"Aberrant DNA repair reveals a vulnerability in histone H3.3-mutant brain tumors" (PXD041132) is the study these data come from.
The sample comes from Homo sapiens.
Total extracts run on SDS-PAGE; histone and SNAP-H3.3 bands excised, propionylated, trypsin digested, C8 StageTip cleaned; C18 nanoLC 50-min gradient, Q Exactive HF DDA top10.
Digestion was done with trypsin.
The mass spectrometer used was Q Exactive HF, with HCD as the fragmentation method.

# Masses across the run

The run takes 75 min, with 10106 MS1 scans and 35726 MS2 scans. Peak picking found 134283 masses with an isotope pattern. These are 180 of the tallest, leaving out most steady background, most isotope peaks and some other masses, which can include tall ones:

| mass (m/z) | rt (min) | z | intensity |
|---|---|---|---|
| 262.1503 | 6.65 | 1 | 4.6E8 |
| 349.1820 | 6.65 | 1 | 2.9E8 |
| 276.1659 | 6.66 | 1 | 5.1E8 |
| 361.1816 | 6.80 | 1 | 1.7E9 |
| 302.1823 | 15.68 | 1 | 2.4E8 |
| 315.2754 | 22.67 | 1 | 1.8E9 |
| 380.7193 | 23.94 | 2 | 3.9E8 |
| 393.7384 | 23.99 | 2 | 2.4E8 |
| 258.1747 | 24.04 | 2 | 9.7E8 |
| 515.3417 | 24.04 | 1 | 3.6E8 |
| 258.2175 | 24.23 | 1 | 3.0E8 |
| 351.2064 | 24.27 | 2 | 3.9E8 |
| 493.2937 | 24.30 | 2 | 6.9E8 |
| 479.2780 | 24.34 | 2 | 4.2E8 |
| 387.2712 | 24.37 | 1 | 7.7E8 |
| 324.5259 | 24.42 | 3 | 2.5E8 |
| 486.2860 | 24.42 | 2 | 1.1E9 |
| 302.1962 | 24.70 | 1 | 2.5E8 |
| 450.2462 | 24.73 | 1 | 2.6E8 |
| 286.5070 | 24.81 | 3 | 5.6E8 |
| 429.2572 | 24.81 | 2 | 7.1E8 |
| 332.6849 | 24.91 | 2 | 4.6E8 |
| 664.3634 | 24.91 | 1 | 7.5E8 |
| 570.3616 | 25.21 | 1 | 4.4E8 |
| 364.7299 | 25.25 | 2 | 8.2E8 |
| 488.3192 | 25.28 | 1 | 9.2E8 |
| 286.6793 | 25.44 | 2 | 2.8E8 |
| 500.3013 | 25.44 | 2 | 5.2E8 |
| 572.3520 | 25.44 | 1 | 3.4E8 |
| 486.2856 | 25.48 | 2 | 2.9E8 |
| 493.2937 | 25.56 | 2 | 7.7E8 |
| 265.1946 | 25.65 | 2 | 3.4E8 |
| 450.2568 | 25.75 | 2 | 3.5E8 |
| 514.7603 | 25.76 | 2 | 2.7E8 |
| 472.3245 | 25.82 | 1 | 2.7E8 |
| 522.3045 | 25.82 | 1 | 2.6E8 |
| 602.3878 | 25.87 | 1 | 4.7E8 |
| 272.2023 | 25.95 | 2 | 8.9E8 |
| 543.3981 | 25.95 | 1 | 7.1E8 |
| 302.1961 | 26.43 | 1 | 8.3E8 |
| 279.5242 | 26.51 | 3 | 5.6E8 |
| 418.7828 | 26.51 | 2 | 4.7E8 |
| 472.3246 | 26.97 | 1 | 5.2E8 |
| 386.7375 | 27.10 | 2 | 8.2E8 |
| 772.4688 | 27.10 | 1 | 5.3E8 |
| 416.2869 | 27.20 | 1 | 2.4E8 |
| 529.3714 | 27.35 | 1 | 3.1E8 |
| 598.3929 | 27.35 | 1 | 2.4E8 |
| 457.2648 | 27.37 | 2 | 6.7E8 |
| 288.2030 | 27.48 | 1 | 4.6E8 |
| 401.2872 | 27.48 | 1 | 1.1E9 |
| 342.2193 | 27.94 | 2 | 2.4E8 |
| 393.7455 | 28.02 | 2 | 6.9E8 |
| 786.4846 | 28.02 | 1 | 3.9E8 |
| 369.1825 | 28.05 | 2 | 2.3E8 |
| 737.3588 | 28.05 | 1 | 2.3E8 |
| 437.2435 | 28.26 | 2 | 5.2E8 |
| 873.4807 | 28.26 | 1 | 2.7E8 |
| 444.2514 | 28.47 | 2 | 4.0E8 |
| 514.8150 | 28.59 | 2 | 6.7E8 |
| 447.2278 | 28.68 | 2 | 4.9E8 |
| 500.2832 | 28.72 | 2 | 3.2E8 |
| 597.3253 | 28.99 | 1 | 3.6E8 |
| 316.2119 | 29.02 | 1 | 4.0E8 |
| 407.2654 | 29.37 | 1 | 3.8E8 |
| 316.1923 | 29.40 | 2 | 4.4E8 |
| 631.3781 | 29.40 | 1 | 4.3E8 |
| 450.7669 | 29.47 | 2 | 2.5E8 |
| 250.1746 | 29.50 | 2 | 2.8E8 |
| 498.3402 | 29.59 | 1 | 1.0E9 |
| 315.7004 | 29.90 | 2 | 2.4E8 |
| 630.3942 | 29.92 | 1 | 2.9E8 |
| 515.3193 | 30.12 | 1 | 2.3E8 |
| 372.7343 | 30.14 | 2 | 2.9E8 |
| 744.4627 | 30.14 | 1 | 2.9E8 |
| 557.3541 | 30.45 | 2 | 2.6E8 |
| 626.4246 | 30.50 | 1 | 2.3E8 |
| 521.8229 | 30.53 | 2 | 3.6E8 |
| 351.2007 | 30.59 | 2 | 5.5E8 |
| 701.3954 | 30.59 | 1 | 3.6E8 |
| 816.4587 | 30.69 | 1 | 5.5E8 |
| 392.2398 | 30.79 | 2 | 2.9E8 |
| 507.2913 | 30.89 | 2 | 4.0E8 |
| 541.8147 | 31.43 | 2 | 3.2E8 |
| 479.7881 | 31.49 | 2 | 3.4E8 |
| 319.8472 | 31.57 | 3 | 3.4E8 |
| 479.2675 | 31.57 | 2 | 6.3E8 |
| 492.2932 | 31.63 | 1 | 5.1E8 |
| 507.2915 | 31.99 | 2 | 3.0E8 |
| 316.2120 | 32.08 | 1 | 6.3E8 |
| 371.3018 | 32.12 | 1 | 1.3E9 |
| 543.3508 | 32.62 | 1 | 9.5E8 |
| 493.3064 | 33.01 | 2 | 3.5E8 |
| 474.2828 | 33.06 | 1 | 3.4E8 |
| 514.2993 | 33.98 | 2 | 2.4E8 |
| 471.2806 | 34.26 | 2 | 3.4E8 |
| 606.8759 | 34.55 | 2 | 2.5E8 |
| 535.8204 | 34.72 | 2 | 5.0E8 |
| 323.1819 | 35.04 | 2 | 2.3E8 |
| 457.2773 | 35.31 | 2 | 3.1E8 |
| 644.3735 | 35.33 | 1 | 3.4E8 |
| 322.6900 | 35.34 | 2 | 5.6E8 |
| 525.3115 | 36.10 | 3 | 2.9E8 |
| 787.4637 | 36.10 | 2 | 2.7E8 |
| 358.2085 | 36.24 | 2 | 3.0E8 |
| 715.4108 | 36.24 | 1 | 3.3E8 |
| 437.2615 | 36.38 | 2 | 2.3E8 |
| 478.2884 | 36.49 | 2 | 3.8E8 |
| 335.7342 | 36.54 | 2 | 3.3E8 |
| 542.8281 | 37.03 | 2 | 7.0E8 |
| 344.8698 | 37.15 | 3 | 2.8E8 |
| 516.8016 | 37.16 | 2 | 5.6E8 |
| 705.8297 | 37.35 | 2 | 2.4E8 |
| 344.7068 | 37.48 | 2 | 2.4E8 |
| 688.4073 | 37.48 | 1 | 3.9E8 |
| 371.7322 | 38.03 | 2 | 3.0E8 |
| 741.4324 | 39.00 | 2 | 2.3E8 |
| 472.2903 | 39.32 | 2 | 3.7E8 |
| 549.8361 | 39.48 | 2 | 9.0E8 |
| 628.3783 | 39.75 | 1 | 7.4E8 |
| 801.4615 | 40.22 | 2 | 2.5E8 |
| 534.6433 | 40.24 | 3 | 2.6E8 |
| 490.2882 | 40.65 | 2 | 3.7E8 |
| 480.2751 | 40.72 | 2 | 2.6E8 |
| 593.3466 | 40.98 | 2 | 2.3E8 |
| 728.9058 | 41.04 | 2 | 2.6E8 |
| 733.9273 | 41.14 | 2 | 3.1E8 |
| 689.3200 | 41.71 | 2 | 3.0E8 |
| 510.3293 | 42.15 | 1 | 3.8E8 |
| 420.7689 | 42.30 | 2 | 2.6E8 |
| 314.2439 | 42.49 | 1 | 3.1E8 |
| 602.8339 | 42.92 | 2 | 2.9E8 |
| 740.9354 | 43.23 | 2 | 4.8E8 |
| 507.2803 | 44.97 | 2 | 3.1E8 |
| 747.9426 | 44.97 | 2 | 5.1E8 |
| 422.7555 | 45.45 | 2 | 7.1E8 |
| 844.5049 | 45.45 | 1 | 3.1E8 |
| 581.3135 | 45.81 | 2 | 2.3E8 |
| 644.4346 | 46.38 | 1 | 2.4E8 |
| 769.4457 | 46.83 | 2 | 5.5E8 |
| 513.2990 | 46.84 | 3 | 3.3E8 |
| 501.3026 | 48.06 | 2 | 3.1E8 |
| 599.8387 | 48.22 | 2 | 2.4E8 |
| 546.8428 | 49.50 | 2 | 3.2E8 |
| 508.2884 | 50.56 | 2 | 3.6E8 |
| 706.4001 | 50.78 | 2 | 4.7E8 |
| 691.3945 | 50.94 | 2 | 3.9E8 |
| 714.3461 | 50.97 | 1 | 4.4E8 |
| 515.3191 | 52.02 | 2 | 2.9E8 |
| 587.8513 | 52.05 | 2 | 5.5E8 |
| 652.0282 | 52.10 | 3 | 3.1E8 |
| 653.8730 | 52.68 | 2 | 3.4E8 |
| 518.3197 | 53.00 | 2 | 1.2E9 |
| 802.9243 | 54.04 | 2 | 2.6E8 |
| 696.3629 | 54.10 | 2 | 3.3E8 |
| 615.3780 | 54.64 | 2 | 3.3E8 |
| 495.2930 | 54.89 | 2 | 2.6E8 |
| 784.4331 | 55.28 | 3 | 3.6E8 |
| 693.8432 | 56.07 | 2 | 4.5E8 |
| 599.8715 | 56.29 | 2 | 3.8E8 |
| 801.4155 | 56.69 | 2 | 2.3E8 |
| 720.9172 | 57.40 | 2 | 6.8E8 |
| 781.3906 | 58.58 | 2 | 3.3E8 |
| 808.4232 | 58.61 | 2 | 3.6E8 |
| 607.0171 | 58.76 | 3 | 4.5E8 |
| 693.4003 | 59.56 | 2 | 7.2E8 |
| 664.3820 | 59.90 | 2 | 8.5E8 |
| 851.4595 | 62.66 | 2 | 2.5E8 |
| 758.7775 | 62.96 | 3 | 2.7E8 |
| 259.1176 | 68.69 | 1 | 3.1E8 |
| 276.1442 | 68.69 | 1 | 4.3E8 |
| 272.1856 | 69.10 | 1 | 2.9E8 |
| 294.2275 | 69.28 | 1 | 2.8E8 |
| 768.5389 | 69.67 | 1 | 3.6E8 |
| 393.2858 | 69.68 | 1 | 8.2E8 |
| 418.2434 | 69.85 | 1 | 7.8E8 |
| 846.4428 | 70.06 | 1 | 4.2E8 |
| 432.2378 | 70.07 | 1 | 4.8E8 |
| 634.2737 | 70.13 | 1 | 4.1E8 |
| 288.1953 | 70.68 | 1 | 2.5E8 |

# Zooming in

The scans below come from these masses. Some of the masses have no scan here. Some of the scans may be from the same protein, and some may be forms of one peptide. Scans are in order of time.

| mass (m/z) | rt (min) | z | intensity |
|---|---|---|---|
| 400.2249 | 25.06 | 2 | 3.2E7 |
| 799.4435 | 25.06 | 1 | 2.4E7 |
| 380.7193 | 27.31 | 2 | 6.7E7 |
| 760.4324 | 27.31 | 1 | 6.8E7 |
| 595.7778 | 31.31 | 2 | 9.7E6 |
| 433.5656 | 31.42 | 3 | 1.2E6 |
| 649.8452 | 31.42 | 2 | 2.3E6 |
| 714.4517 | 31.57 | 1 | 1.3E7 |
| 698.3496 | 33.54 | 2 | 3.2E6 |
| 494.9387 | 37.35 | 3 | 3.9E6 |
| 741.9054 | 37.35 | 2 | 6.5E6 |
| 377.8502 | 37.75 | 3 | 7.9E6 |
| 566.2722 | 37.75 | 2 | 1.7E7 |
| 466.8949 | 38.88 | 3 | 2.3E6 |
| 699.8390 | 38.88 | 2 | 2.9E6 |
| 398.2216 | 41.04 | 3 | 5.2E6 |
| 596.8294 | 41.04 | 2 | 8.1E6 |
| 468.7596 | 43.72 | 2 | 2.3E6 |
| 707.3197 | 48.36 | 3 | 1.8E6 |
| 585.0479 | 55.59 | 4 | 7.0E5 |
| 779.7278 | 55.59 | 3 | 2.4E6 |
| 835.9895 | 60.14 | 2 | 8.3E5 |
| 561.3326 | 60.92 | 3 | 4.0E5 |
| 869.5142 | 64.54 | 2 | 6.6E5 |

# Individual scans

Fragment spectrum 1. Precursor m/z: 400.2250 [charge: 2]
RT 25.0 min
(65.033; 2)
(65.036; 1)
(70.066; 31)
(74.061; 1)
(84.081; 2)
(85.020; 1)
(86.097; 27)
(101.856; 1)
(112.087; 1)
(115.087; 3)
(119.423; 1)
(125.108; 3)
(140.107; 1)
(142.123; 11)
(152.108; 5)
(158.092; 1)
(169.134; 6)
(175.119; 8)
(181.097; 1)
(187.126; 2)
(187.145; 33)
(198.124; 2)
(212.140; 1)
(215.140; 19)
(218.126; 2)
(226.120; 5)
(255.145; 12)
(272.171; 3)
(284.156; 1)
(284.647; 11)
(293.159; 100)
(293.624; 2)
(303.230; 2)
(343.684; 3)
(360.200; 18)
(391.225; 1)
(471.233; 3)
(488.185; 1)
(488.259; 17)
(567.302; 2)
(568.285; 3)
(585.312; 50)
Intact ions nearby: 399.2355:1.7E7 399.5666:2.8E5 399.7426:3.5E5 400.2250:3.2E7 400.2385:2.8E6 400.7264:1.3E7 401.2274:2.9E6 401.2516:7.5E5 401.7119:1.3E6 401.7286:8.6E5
Match: LTPQGQR
Reliability: 0.95
Protein: Small ribosomal subunit protein eS19 (RPS19, P39019)
Peak assignments:
m/z 70.066: imm P
m/z 74.061: imm T
m/z 86.097: imm L/I
m/z 112.087: imm R-NH3
m/z 158.092: y1-NH3+
m/z 175.119: y1+
m/z 187.145: a2+
m/z 198.124: int PQ-CO
m/z 215.140: b2+
m/z 226.120: int PQ
m/z 284.647: y5-NH3++
m/z 293.159: y5++
m/z 343.684: y6++
m/z 360.200: y3+
m/z 471.233: y4-NH3+
m/z 488.259: y4+
m/z 568.285: y5-NH3+
m/z 585.312: y5+

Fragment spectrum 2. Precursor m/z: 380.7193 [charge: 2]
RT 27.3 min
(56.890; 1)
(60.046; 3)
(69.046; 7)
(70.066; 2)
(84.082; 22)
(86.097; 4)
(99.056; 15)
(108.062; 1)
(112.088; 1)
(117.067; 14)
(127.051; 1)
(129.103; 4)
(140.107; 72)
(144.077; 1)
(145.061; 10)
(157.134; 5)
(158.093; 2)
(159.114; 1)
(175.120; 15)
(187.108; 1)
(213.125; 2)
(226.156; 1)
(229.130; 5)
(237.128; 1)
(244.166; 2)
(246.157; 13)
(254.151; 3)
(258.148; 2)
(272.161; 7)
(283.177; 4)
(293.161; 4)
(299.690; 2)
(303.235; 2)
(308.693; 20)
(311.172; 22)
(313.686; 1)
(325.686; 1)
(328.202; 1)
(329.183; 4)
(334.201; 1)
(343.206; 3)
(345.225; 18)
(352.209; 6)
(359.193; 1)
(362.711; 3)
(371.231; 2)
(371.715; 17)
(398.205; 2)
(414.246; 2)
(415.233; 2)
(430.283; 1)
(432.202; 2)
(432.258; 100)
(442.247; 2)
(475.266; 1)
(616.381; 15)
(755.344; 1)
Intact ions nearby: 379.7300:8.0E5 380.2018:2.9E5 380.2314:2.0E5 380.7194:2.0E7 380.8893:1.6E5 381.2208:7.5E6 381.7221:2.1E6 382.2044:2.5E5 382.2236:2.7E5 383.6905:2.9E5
Match: GSK[Propionyl]SVAR
Reliability: 0.90
Protein: Small ribosomal subunit protein eS19 (RPS19, P39019)
Peak assignments:
m/z 60.046: imm S
m/z 112.088: imm R-NH3
m/z 117.067: a2+
m/z 127.051: b2-H2O+
m/z 145.061: b2+
m/z 158.093: y1-NH3+
m/z 159.114: int SV-CO
m/z 175.120: y1+
m/z 187.108: int SV
m/z 229.130: y2-NH3+
m/z 244.166: int SK[Propionyl]-CO
m/z 246.157: y2+
m/z 254.151: int SK[Propionyl]-H2O
m/z 258.148: b5++
m/z 272.161: int SK[Propionyl]
m/z 299.690: y5-H2O++
m/z 308.693: y5++
m/z 311.172: b3-H2O+
m/z 328.202: y3-NH3+
m/z 329.183: b3+
m/z 343.206: y6-H2O++
m/z 345.225: y3+
m/z 352.209: y6++
m/z 359.193: int SK[Propionyl]S
m/z 371.231: int K[Propionyl]SV
m/z 371.715: precursor-H2O++
m/z 398.205: b4-H2O+
m/z 414.246: y4-H2O+
m/z 415.233: y4-NH3+
m/z 432.258: y4+
m/z 616.381: y5+

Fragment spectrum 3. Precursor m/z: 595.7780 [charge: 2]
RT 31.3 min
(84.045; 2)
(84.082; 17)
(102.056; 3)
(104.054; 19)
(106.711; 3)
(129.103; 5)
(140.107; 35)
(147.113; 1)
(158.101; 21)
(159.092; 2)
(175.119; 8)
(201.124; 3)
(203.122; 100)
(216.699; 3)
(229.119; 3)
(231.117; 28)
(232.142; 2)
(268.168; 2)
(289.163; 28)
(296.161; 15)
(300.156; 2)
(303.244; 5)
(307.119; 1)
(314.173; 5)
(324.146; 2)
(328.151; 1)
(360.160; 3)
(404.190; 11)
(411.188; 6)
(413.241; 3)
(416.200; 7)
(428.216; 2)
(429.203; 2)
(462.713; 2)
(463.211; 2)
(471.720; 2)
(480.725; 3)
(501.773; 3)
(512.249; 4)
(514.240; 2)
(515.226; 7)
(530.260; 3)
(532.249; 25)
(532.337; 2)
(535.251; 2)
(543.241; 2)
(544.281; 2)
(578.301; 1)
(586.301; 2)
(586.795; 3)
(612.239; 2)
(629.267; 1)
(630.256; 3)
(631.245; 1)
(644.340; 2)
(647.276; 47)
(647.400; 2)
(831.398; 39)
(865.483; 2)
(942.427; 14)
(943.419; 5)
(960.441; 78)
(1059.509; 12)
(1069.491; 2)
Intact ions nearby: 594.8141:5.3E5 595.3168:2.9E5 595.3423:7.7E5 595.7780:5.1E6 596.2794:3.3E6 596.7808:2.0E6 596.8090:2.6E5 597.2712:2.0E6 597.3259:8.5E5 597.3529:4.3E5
Match: MVEK[Propionyl]DQDGGR
Reliability: 0.90
Protein: Small ribosomal subunit protein eS19 (RPS19, P39019)
Peak assignments:
m/z 84.045: imm E-H2O
m/z 102.056: imm E
m/z 104.054: imm M
m/z 175.119: y1+
m/z 201.124: int VE-CO
m/z 203.122: a2+
m/z 229.119: int VE
m/z 231.117: b2+
m/z 232.142: y2+
m/z 289.163: y3+
m/z 296.161: int EK[Propionyl]-H2O
m/z 300.156: int K[Propionyl]D
m/z 314.173: int EK[Propionyl]
m/z 360.160: b3+
m/z 404.190: y4+
m/z 411.188: int EK[Propionyl]D-H2O
m/z 413.241: int VEK[Propionyl]
m/z 416.200: y7++
m/z 428.216: int K[Propionyl]DQ
m/z 429.203: int EK[Propionyl]D
m/z 471.720: y8-H2O++
m/z 480.725: y8++
m/z 514.240: y5-H2O+
m/z 515.226: y5-NH3+
m/z 530.260: y9++
m/z 532.249: y5+
m/z 543.241: int K[Propionyl]DQD
m/z 544.281: b4+
m/z 629.267: y6-H2O+
m/z 630.256: y6-NH3+
m/z 647.276: y6+
m/z 831.398: y7+
m/z 942.427: y8-H2O+
m/z 943.419: y8-NH3+
m/z 960.441: y8+
m/z 1059.509: y9+

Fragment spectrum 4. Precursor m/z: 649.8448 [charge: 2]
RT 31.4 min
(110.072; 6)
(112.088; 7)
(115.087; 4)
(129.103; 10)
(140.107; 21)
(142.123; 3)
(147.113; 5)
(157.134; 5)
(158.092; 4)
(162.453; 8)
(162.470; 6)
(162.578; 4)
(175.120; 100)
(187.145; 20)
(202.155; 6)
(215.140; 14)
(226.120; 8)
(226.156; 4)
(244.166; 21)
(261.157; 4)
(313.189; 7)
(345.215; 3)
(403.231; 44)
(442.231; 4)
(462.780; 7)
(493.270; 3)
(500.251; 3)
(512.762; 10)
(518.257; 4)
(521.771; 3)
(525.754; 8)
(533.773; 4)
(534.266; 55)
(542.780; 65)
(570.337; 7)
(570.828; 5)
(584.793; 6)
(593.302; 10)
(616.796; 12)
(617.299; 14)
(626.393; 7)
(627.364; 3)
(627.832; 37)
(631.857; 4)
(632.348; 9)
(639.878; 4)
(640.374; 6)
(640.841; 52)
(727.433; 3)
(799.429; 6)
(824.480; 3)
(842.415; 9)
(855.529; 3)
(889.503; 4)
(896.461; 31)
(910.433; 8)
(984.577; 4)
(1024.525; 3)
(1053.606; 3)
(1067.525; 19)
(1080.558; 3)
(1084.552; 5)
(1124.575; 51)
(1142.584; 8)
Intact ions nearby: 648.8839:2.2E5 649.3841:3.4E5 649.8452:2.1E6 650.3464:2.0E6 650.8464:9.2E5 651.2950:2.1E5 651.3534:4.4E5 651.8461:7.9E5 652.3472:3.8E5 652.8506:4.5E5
Compared with scan 1, the neutral mass is about 499.24 Da heavier. Recurring here: scan 1's b2+ and y1+. Shifted by that mass, divided by the ion's charge: that scan's y5+ to 1084.552 (y9+ here), y5++ to 542.780 (y9++ here), y6++ to 593.302 (y10++ here).
Match: LTPQGQRDLDR
Reliability: 0.95
Protein: Small ribosomal subunit protein eS19 (RPS19, P39019)
Peak assignments:
m/z 112.088: imm R-NH3
m/z 158.092: y1-NH3+
m/z 175.120: y1+
m/z 187.145: a2+
m/z 215.140: b2+
m/z 226.120: int PQ
m/z 403.231: y3+
m/z 500.251: y4-H2O+
m/z 518.257: y4+
m/z 533.773: y9-H2O++
m/z 534.266: y9-NH3++
m/z 542.780: y9++
m/z 584.793: y10-NH3++
m/z 593.302: y10++
m/z 640.841: precursor-H2O++
m/z 842.415: y7-NH3+
m/z 896.461: b8+
m/z 1067.525: y9-NH3+
m/z 1084.552: y9+
m/z 1124.575: b10+

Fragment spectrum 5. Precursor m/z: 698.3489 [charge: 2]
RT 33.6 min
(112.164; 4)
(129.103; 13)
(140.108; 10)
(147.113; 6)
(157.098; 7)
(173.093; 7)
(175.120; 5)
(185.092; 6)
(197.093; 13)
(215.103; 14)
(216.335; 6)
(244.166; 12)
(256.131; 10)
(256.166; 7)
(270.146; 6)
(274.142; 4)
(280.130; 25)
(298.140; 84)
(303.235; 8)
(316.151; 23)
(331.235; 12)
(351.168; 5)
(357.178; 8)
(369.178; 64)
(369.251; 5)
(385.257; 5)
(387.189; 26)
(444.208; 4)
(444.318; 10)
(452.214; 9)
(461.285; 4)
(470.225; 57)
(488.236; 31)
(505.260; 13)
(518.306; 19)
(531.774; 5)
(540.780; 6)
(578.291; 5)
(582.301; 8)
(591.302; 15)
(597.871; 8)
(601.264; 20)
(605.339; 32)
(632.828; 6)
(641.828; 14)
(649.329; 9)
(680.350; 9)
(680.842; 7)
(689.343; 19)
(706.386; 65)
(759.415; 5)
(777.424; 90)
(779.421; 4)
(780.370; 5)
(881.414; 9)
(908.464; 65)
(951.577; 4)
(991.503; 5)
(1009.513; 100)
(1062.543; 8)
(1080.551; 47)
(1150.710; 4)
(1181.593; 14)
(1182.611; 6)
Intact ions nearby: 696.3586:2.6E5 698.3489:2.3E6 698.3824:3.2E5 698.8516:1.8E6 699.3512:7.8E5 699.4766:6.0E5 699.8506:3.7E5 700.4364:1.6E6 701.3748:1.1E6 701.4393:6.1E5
Match: [Acetyl]-ATTATMATSGSARK
Reliability: 0.99
Protein: Eukaryotic initiation factor 4A-III (EIF4A3, P38919)
Peak assignments:
m/z 129.103: y1-H2O+
m/z 147.113: y1+
m/z 173.093: int TA
m/z 197.093: b2-H2O+
m/z 215.103: b2+
m/z 256.131: int TTA-H2O
m/z 274.142: int TTA
m/z 298.140: b3-H2O+
m/z 316.151: b3+
m/z 369.178: b4-H2O+
m/z 387.189: b4+
m/z 461.285: y4+
m/z 470.225: b5-H2O+
m/z 488.236: b5+
m/z 505.260: y10++
m/z 518.306: y5+
m/z 531.774: y11-H2O++
m/z 540.780: y11++
m/z 582.301: y12-H2O++
m/z 591.302: y12++
m/z 601.264: b6-H2O+
m/z 605.339: y6+
m/z 641.828: y13++
m/z 689.343: precursor-H2O++
m/z 706.386: y7+
m/z 759.415: y8-H2O+
m/z 777.424: y8+
m/z 908.464: y9+
m/z 991.503: y10-H2O+
m/z 1009.513: y10+
m/z 1062.543: y11-H2O+
m/z 1080.551: y11+
m/z 1181.593: y12+

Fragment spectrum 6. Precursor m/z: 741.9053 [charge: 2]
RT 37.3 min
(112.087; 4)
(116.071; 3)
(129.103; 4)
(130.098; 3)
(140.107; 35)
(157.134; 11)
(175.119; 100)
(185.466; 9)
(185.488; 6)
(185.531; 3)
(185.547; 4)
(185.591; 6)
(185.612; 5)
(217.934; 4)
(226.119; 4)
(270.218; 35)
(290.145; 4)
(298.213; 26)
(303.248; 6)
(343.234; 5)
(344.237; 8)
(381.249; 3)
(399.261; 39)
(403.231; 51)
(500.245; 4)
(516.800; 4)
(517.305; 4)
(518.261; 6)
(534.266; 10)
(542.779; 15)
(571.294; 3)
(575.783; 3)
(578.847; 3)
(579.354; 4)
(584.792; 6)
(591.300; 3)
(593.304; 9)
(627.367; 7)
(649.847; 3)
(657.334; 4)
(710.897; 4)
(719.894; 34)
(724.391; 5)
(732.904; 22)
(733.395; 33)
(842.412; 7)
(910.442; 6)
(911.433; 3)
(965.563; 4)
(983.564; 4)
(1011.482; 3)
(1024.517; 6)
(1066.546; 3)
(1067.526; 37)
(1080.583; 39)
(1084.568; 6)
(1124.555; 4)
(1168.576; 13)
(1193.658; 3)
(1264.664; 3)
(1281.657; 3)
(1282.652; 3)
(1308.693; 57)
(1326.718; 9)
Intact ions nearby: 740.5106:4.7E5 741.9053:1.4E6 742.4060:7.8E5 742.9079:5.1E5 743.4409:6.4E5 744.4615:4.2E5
Relative to scan 4, this peptide measures about 184.12 Da heavier. Recurring here: scan 4's y1+, y3+, y4+, y9++ and y10++. Moved by the same mass: that scan's b2+ to 399.261 (b3+ here), b8+ to 1080.583 (b9+ here), b10+ to 1308.693 (b11+ here).
Match: K[Propionyl]LTPQGQRDLDR
Reliability: 0.90
Protein: Small ribosomal subunit protein eS19 (RPS19, P39019)
Peak assignments:
m/z 112.087: imm R-NH3
m/z 157.134: a1+
m/z 175.119: y1+
m/z 226.119: int PQ
m/z 270.218: a2+
m/z 290.145: y2+
m/z 298.213: b2+
m/z 381.249: b3-H2O+
m/z 399.261: b3+
m/z 403.231: y3+
m/z 500.245: y4-H2O+
m/z 518.261: y4+
m/z 534.266: y9-NH3++
m/z 542.779: y9++
m/z 584.792: y10-NH3++
m/z 593.304: y10++
m/z 649.847: y11++
m/z 657.334: y5-NH3+
m/z 732.904: precursor-H2O++
m/z 733.395: precursor-NH3++
m/z 842.412: y7-NH3+
m/z 965.563: b8+
m/z 1066.546: y9-H2O+
m/z 1067.526: y9-NH3+
m/z 1080.583: b9+
m/z 1168.576: y10-NH3+
m/z 1193.658: b10+
m/z 1281.657: y11-NH3+
m/z 1282.652: y11-NH3+ M+1
m/z 1308.693: b11+

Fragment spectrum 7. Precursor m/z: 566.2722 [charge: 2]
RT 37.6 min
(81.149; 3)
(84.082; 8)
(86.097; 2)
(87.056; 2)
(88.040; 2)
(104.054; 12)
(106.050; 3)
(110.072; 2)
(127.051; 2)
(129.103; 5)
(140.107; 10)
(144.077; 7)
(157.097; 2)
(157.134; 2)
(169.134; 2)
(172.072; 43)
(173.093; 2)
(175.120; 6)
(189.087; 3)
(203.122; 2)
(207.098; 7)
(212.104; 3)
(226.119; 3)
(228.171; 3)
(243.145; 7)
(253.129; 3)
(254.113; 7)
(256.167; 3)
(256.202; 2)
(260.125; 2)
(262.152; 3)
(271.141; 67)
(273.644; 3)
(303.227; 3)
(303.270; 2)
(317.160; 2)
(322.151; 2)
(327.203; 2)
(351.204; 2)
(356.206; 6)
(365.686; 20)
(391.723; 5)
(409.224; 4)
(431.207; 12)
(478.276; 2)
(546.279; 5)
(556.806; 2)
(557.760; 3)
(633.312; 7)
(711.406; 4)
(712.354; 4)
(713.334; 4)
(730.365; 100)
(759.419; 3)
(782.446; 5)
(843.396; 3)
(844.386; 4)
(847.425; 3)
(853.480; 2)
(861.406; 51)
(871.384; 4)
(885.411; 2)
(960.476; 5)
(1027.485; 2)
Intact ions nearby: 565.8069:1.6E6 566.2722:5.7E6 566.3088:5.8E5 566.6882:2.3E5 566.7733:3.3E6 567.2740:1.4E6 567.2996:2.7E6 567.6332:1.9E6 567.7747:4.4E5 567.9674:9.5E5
Match: NGVMPSHFSR
Reliability: 0.99
Protein: Small ribosomal subunit protein eS19 (RPS19, P39019)
Peak assignments:
m/z 87.056: a1+
m/z 104.054: imm M
m/z 110.072: imm H
m/z 129.103: int GV-CO
m/z 144.077: a2+
m/z 157.097: int GV
m/z 172.072: b2+
m/z 175.120: y1+
m/z 243.145: a3+
m/z 253.129: b3-H2O+
m/z 254.113: b3-NH3+
m/z 262.152: y2+
m/z 271.141: b3+
m/z 317.160: y5++
m/z 322.151: int PSH
m/z 365.686: y6++
m/z 409.224: y3+
m/z 431.207: y7++
m/z 546.279: y4+
m/z 557.760: precursor-NH3++
m/z 633.312: y5+
m/z 712.354: y6-H2O+
m/z 713.334: y6-NH3+
m/z 730.365: y6+
m/z 843.396: y7-H2O+
m/z 844.386: y7-NH3+
m/z 861.406: y7+
m/z 960.476: y8+

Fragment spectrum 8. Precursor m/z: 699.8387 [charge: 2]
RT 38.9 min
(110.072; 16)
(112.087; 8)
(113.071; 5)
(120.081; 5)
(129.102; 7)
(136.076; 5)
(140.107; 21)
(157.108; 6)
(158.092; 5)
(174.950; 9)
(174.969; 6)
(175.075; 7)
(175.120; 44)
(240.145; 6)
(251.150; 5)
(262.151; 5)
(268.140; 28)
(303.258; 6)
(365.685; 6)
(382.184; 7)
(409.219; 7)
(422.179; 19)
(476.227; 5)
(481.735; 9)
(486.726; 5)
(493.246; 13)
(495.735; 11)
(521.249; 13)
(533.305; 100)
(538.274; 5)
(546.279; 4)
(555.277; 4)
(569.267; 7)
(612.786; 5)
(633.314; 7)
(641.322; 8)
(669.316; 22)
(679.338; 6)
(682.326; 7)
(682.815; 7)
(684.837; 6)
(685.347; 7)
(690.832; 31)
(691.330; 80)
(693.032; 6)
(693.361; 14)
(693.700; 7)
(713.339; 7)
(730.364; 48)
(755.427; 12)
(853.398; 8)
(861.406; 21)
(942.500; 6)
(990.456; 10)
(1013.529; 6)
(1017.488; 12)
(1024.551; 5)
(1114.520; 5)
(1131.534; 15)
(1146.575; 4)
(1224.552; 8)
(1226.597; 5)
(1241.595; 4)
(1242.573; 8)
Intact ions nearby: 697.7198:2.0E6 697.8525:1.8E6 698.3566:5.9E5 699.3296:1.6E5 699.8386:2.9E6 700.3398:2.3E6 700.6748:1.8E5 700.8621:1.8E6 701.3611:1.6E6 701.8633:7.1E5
Relative to scan 7, the neutral mass is about 267.13 Da heavier. Shared peaks include scan 7's y1+, y2+, y3+, y4+, y5+, y6+, y6++ and y7+. Shifted by that mass: that scan's b3+ to 538.274 (b5+ here).
Match: [Gln->pyro-Glu]-QRNGVMPSHFSR
Reliability: 0.99
Protein: Small ribosomal subunit protein eS19 (RPS19, P39019)
Peak assignments:
m/z 110.072: imm H
m/z 112.087: imm R-NH3
m/z 120.081: imm F
m/z 157.108: y1-H2O+
m/z 158.092: y1-NH3+
m/z 175.120: y1+
m/z 240.145: a2+
m/z 262.151: y2+
m/z 268.140: b2+
m/z 365.685: y6++
m/z 382.184: b3+
m/z 409.219: y3+
m/z 422.179: b4-NH3+
m/z 486.726: b9-H2O++
m/z 495.735: b9++
m/z 521.249: b5-NH3+
m/z 538.274: b5+
m/z 546.279: y4+
m/z 569.267: b10++
m/z 612.786: b11++
m/z 633.314: y5+
m/z 641.322: a6+
m/z 669.316: b6+
m/z 690.832: precursor-H2O++
m/z 691.330: precursor-NH3++
m/z 713.339: y6-NH3+
m/z 730.364: y6+
m/z 853.398: b8+
m/z 861.406: y7+
m/z 990.456: b9+
m/z 1017.488: y9+
m/z 1114.520: y10-NH3+
m/z 1131.534: y10+
m/z 1224.552: b11+

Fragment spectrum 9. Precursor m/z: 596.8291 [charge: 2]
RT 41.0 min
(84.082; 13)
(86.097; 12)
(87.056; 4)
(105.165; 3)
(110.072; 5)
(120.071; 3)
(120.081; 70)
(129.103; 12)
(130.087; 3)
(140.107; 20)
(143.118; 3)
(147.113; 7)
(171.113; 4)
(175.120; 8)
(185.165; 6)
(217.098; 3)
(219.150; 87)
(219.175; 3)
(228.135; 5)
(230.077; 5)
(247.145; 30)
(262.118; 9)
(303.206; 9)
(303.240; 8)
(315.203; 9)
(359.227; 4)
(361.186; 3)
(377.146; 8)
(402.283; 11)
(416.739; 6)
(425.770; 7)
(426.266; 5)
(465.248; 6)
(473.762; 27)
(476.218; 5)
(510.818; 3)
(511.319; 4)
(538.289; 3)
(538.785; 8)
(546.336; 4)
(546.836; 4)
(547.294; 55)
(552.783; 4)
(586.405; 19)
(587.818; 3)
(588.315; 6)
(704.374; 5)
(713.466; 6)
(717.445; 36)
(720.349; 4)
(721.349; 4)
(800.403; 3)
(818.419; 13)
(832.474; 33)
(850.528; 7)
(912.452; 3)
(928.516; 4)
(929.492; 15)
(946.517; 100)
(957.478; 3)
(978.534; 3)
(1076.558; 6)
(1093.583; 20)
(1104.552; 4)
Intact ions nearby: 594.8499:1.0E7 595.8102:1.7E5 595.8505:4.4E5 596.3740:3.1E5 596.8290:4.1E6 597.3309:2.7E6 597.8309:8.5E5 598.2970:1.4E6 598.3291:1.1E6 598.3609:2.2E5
Match: VFNDMK[Propionyl]VRK
Reliability: 0.90
Protein: Cofilin-1 (CFL1, P23528) (or a close relative)
Peak assignments:
m/z 84.082: imm K-NH3
m/z 87.056: imm N
m/z 120.081: imm F
m/z 129.103: y1-H2O+
m/z 130.087: y1-NH3+
m/z 147.113: y1+
m/z 219.150: a2+
m/z 230.077: int ND
m/z 247.145: b2+
m/z 262.118: int FN
m/z 359.227: y5++
m/z 361.186: b3+
m/z 377.146: int FND
m/z 402.283: y3+
m/z 416.739: y6++
m/z 465.248: y7-NH3++
m/z 473.762: y7++
m/z 476.218: b4+
m/z 538.289: y8-H2O++
m/z 538.785: y8-NH3++
m/z 547.294: y8++
m/z 586.405: y4+
m/z 588.315: precursor-NH3++
m/z 717.445: y5+
m/z 832.474: y6+
m/z 929.492: y7-NH3+
m/z 946.517: y7+
m/z 1076.558: y8-NH3+
m/z 1093.583: y8+

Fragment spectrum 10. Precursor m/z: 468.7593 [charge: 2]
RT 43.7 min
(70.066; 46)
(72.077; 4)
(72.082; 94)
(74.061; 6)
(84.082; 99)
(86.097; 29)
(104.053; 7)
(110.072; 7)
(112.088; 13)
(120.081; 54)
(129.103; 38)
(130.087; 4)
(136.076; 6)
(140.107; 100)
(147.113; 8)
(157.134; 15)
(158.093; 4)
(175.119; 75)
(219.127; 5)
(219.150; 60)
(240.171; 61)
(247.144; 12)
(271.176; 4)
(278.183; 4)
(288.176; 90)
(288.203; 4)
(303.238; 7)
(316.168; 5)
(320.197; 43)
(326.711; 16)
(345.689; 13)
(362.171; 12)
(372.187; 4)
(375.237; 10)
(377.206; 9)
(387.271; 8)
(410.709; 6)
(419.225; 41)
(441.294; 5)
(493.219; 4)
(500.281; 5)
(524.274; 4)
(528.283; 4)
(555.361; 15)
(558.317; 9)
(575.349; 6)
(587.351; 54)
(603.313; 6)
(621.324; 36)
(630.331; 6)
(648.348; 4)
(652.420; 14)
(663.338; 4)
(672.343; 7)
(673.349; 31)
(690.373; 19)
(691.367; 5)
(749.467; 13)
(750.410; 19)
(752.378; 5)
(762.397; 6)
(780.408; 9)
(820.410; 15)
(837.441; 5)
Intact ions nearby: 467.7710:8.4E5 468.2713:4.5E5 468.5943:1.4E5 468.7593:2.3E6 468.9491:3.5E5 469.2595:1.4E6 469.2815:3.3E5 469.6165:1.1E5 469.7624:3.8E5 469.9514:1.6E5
Match: VFDMIRR
Reliability: 0.95
Protein: Eukaryotic initiation factor 4A-III (EIF4A3, P38919)
Peak assignments:
m/z 72.082: imm V
m/z 86.097: imm L/I
m/z 104.053: imm M
m/z 112.088: imm R-NH3
m/z 120.081: imm F
m/z 158.093: y1-NH3+
m/z 175.119: y1+
m/z 219.150: a2+
m/z 247.144: b2+
m/z 288.176: y4++
m/z 345.689: y5++
m/z 362.171: b3+
m/z 410.709: y6-NH3++
m/z 419.225: y6++
m/z 558.317: y4-NH3+
m/z 575.349: y4+
m/z 673.349: y5-NH3+
m/z 690.373: y5+
m/z 762.397: b6+
m/z 820.410: y6-NH3+
m/z 837.441: y6+

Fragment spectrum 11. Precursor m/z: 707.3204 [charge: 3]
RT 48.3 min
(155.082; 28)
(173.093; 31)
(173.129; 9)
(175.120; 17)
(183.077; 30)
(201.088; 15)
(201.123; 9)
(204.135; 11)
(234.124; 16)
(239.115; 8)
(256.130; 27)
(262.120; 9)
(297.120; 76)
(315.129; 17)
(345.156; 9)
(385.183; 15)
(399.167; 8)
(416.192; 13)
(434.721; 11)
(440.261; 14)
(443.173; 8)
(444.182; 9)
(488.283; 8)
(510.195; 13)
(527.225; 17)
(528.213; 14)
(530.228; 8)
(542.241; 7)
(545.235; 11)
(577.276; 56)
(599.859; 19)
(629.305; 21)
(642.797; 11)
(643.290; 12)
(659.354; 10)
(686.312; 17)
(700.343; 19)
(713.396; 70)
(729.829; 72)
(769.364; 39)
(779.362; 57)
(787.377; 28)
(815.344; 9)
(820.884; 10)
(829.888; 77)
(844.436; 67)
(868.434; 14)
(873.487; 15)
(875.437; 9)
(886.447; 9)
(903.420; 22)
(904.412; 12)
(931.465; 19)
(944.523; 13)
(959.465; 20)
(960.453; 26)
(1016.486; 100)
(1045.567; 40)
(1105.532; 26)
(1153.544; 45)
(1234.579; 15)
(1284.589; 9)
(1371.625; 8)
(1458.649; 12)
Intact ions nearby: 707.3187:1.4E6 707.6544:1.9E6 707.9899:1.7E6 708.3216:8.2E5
Match: EANFTVSSMHGDMPQK[Propionyl]ER
Reliability: 0.80
Protein: Eukaryotic initiation factor 4A-III (EIF4A3, P38919), if the peptide is right
Peak assignments:
m/z 173.093: a2+
m/z 173.129: int TV-CO
m/z 175.120: y1+
m/z 183.077: b2-H2O+
m/z 201.088: b2+
m/z 201.123: int TV
m/z 234.124: int NF-CO
m/z 262.120: int NF
m/z 297.120: b3-H2O+
m/z 315.129: b3+
m/z 443.173: int SSMH
m/z 488.283: y3+
m/z 545.235: b5-H2O+
m/z 577.276: y9++
m/z 642.797: y10++
m/z 686.312: y11++
m/z 713.396: y5+
m/z 729.829: y12++
m/z 779.362: y13++
m/z 820.884: y14-H2O++
m/z 829.888: y14++
m/z 844.436: y6+
m/z 903.420: y15++
m/z 959.465: y7+
m/z 1016.486: y8+
m/z 1153.544: y9+
m/z 1284.589: y10+
m/z 1371.625: y11+
m/z 1458.649: y12+

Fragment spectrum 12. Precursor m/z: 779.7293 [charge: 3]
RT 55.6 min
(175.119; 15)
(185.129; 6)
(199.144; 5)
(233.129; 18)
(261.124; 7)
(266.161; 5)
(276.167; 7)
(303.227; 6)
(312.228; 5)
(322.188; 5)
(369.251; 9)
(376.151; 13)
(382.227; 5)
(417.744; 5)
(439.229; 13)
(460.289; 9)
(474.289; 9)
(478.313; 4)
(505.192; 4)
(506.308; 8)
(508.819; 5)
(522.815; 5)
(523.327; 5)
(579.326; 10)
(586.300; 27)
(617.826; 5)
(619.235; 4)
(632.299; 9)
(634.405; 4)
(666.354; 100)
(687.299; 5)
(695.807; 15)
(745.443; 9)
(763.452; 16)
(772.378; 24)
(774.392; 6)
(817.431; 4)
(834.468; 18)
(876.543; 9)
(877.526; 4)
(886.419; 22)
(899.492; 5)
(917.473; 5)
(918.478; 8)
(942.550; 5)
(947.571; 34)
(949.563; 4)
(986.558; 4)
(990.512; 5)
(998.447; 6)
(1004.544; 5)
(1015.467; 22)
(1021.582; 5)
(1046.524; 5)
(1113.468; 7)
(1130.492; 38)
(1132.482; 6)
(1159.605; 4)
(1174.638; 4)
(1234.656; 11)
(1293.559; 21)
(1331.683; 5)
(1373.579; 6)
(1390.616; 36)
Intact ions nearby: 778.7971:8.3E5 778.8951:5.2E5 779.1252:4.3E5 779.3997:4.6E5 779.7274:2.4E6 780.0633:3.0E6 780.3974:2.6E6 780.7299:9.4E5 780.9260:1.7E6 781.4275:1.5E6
Match: LAK[Propionyl]HKELAPYDENWFYTR
Reliability: 0.85
Protein: Small ribosomal subunit protein eS19 (RPS19, P39019)
Peak assignments:
m/z 175.119: y1+
m/z 185.129: b2+
m/z 233.129: int PY-CO
m/z 261.124: int PY
m/z 266.161: int HK
m/z 276.167: y2+
m/z 322.188: int K[Propionyl]H
m/z 369.251: b3+
m/z 376.151: int PYD
m/z 382.227: b6++
m/z 439.229: y3+
m/z 474.289: b8++
m/z 478.313: a4+
m/z 505.192: int PYDE
m/z 506.308: b4+
m/z 522.815: b9++
m/z 579.326: int K[Propionyl]HKE
m/z 586.300: y4+
m/z 619.235: int PYDEN
m/z 634.405: b5+
m/z 687.299: y10-NH3++
m/z 695.807: y10++
m/z 745.443: b6-H2O+
m/z 763.452: b6+
m/z 772.378: y5+
m/z 774.392: b13-H2O++
m/z 886.419: y6+
m/z 947.571: b8+
m/z 998.447: y7-NH3+
m/z 1015.467: y7+
m/z 1113.468: y8-NH3+
m/z 1130.492: y8+
m/z 1293.559: y9+
m/z 1373.579: y10-NH3+
m/z 1390.616: y10+

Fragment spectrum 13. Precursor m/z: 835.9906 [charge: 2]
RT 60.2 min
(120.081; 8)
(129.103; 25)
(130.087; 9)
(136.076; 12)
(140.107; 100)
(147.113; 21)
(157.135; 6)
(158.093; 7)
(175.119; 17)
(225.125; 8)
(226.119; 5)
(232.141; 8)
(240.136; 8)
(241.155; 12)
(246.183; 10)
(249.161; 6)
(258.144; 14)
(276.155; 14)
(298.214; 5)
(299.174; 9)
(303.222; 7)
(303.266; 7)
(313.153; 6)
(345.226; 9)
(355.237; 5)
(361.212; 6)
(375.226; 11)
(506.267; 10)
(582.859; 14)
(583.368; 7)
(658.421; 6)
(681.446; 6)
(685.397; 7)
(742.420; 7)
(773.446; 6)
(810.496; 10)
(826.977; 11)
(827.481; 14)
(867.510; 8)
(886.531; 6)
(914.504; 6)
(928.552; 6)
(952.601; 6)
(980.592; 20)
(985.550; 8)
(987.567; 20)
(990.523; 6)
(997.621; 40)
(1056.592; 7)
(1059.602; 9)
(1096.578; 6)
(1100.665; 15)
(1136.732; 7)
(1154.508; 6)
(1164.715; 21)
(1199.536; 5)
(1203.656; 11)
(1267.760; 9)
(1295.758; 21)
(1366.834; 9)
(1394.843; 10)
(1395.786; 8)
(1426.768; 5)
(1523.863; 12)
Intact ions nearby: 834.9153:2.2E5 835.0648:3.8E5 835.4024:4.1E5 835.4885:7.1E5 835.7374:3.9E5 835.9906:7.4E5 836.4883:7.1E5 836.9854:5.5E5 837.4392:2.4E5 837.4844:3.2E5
Match: RVLQALEGLK[Propionyl]MVEK isolated at M+1
Reliability: 0.90
Protein: Small ribosomal subunit protein eS19 (RPS19, P39019)
Peak assignments:
m/z 129.103: y1-H2O+
m/z 130.087: y1-NH3+
m/z 147.113: y1+
m/z 258.144: y2-H2O+
m/z 276.155: y2+
m/z 355.237: int GLK[Propionyl]
m/z 375.226: y3+
m/z 506.267: y4+
m/z 582.859: b10++
m/z 681.446: b6+
m/z 810.496: b7+
m/z 826.977: precursor-NH3++
m/z 827.481: precursor-NH3++ M+1
m/z 867.510: b8+
m/z 952.601: a9+
m/z 980.592: b9+
m/z 1164.715: b10+
m/z 1267.760: a11+
m/z 1295.758: b11+
m/z 1366.834: a12+
m/z 1394.843: b12+
m/z 1523.863: b13+

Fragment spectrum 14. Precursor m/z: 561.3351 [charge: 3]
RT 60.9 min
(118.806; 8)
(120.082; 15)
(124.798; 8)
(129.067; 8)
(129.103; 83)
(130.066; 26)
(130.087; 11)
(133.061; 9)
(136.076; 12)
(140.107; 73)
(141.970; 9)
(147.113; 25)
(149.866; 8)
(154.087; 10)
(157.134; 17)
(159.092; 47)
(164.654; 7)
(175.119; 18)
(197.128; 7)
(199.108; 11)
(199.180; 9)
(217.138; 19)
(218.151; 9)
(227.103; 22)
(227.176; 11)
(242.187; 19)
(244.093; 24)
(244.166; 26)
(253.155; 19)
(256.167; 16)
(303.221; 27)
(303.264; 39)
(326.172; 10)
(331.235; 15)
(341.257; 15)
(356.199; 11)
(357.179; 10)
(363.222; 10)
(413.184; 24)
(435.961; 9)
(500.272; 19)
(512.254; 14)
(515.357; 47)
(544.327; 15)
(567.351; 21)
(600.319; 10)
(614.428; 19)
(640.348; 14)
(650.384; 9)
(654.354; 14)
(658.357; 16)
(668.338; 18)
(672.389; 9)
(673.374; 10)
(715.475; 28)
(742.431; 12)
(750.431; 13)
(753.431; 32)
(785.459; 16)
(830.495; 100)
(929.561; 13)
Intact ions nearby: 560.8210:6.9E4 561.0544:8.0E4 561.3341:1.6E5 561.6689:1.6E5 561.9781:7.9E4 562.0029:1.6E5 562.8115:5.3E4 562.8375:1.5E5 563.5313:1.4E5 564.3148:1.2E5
Match: LKVPEWVDTVK[Propionyl]LAK
Reliability: 0.90
Protein: Small ribosomal subunit protein eS19 (RPS19, P39019)
Peak assignments:
m/z 129.103: y1-H2O+
m/z 130.087: y1-NH3+
m/z 147.113: y1+
m/z 159.092: imm W
m/z 218.151: y2+
m/z 242.187: b2+
m/z 326.172: int VPE
m/z 331.235: y3+
m/z 341.257: b3+
m/z 413.184: int PEW
m/z 500.272: int DTVK[Propionyl]
m/z 512.254: int VPEW
m/z 515.357: y4+
m/z 567.351: b5+
m/z 614.428: y5+
m/z 715.475: y6+
m/z 753.431: b6+
m/z 830.495: y7+
m/z 929.561: y8+

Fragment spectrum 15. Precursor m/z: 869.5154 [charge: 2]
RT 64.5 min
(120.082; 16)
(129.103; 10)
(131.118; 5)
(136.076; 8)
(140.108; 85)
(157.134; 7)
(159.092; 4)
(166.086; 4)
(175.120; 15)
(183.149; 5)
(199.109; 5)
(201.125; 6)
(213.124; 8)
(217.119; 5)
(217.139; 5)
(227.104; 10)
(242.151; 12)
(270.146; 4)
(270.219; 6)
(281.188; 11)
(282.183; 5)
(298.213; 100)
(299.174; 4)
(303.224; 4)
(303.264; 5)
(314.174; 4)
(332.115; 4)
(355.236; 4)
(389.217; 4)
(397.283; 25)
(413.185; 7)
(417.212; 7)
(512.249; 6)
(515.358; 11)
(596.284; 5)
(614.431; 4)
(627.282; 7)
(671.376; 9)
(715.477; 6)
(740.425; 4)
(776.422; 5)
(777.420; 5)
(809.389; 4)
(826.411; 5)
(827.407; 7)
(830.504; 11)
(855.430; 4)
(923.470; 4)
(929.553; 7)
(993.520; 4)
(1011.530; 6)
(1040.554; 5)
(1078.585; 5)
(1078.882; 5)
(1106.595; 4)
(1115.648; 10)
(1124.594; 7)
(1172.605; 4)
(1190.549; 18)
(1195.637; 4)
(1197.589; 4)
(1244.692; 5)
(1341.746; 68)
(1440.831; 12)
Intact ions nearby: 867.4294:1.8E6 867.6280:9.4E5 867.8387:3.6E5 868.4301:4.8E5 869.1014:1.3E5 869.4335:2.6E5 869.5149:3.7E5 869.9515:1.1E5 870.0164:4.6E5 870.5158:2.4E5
Against scan 14, the neutral mass is about 56.03 Da heavier. Recurring here: that scan's y4+, y5+, y6+ and y7+. Moved by the same mass: scan 14's b2+ to 298.213, b3+ to 397.283.
Match: LK[Propionyl]VPEWVDTVK[Propionyl]LAK
Reliability: 0.80
Other candidates: LK[Propionyl]VPEWVDTVKLAK[Propionyl] [0.10]
Protein: Small ribosomal subunit protein eS19 (RPS19, P39019)
Peak assignments for the first candidate:
m/z 129.103: y1-H2O+
m/z 159.092: imm W
m/z 199.109: int PE-CO
m/z 201.125: y2-NH3+
m/z 227.104: int PE
m/z 270.219: a2+
m/z 281.188: b2-NH3+
m/z 298.213: b2+
m/z 397.283: b3+
m/z 413.185: int PEW
m/z 512.249: int VPEW
m/z 515.358: y4+
m/z 614.431: y5+
m/z 627.282: int PEWVD
m/z 671.376: y11++
m/z 715.477: y6+
m/z 830.504: y7+
m/z 1106.595: b9-H2O+
m/z 1115.648: y9+
m/z 1124.594: b9+
m/z 1244.692: y10+
m/z 1341.746: y11+
m/z 1440.831: y12+

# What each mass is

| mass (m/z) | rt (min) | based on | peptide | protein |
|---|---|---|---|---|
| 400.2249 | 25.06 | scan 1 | LTPQGQR | RPS19 |
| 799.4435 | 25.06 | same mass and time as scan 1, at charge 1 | LTPQGQR | RPS19 |
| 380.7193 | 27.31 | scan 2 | GSK[Propionyl]SVAR | RPS19 |
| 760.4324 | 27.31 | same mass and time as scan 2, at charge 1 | GSK[Propionyl]SVAR | RPS19 |
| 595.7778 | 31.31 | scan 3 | MVEK[Propionyl]DQDGGR | RPS19 |
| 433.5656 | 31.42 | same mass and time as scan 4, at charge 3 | LTPQGQRDLDR | RPS19 |
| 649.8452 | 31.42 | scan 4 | LTPQGQRDLDR | RPS19 |
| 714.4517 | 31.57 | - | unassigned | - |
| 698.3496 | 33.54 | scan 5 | [Acetyl]-ATTATMATSGSARK | EIF4A3 |
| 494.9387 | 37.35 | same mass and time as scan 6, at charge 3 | K[Propionyl]LTPQGQRDLDR | RPS19 |
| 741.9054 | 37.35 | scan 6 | K[Propionyl]LTPQGQRDLDR | RPS19 |
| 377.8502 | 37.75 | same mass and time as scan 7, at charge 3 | NGVMPSHFSR | RPS19 |
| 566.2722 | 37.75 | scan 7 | NGVMPSHFSR | RPS19 |
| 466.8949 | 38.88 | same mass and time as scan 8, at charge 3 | [Gln->pyro-Glu]-QRNGVMPSHFSR | RPS19 |
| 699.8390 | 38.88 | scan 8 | [Gln->pyro-Glu]-QRNGVMPSHFSR | RPS19 |
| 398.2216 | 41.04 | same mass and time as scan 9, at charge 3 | VFNDMK[Propionyl]VRK | CFL1 (or a close relative) |
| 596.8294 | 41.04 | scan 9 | VFNDMK[Propionyl]VRK | CFL1 (or a close relative) |
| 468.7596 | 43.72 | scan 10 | VFDMIRR | EIF4A3 |
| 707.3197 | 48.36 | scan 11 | EANFTVSSMHGDMPQK[Propionyl]ER (uncertain) | EIF4A3, if the peptide is right |
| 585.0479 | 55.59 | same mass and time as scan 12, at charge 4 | LAK[Propionyl]HKELAPYDENWFYTR | RPS19 |
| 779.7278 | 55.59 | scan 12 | LAK[Propionyl]HKELAPYDENWFYTR | RPS19 |
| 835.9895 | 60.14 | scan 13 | RVLQALEGLK[Propionyl]MVEK isolated at M+1 | RPS19 |
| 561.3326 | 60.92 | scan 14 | LKVPEWVDTVK[Propionyl]LAK | RPS19 |
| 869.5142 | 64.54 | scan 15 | LK[Propionyl]VPEWVDTVK[Propionyl]LAK (site uncertain) | RPS19 |

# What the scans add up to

- Scans 1, 2, 3, 4, 6, 7, 8, 12, 13, 14 and 15: 10 peptides of Small ribosomal subunit protein eS19 (RPS19, P39019). These scans cover residues 28-56 and 83-133 of its 145 residues.
- Scans 5 and 10: 2 peptides of Eukaryotic initiation factor 4A-III (EIF4A3, P38919). These scans cover residues 2-15 and 167-173 of its 411 residues. Scan 11 may belong here too.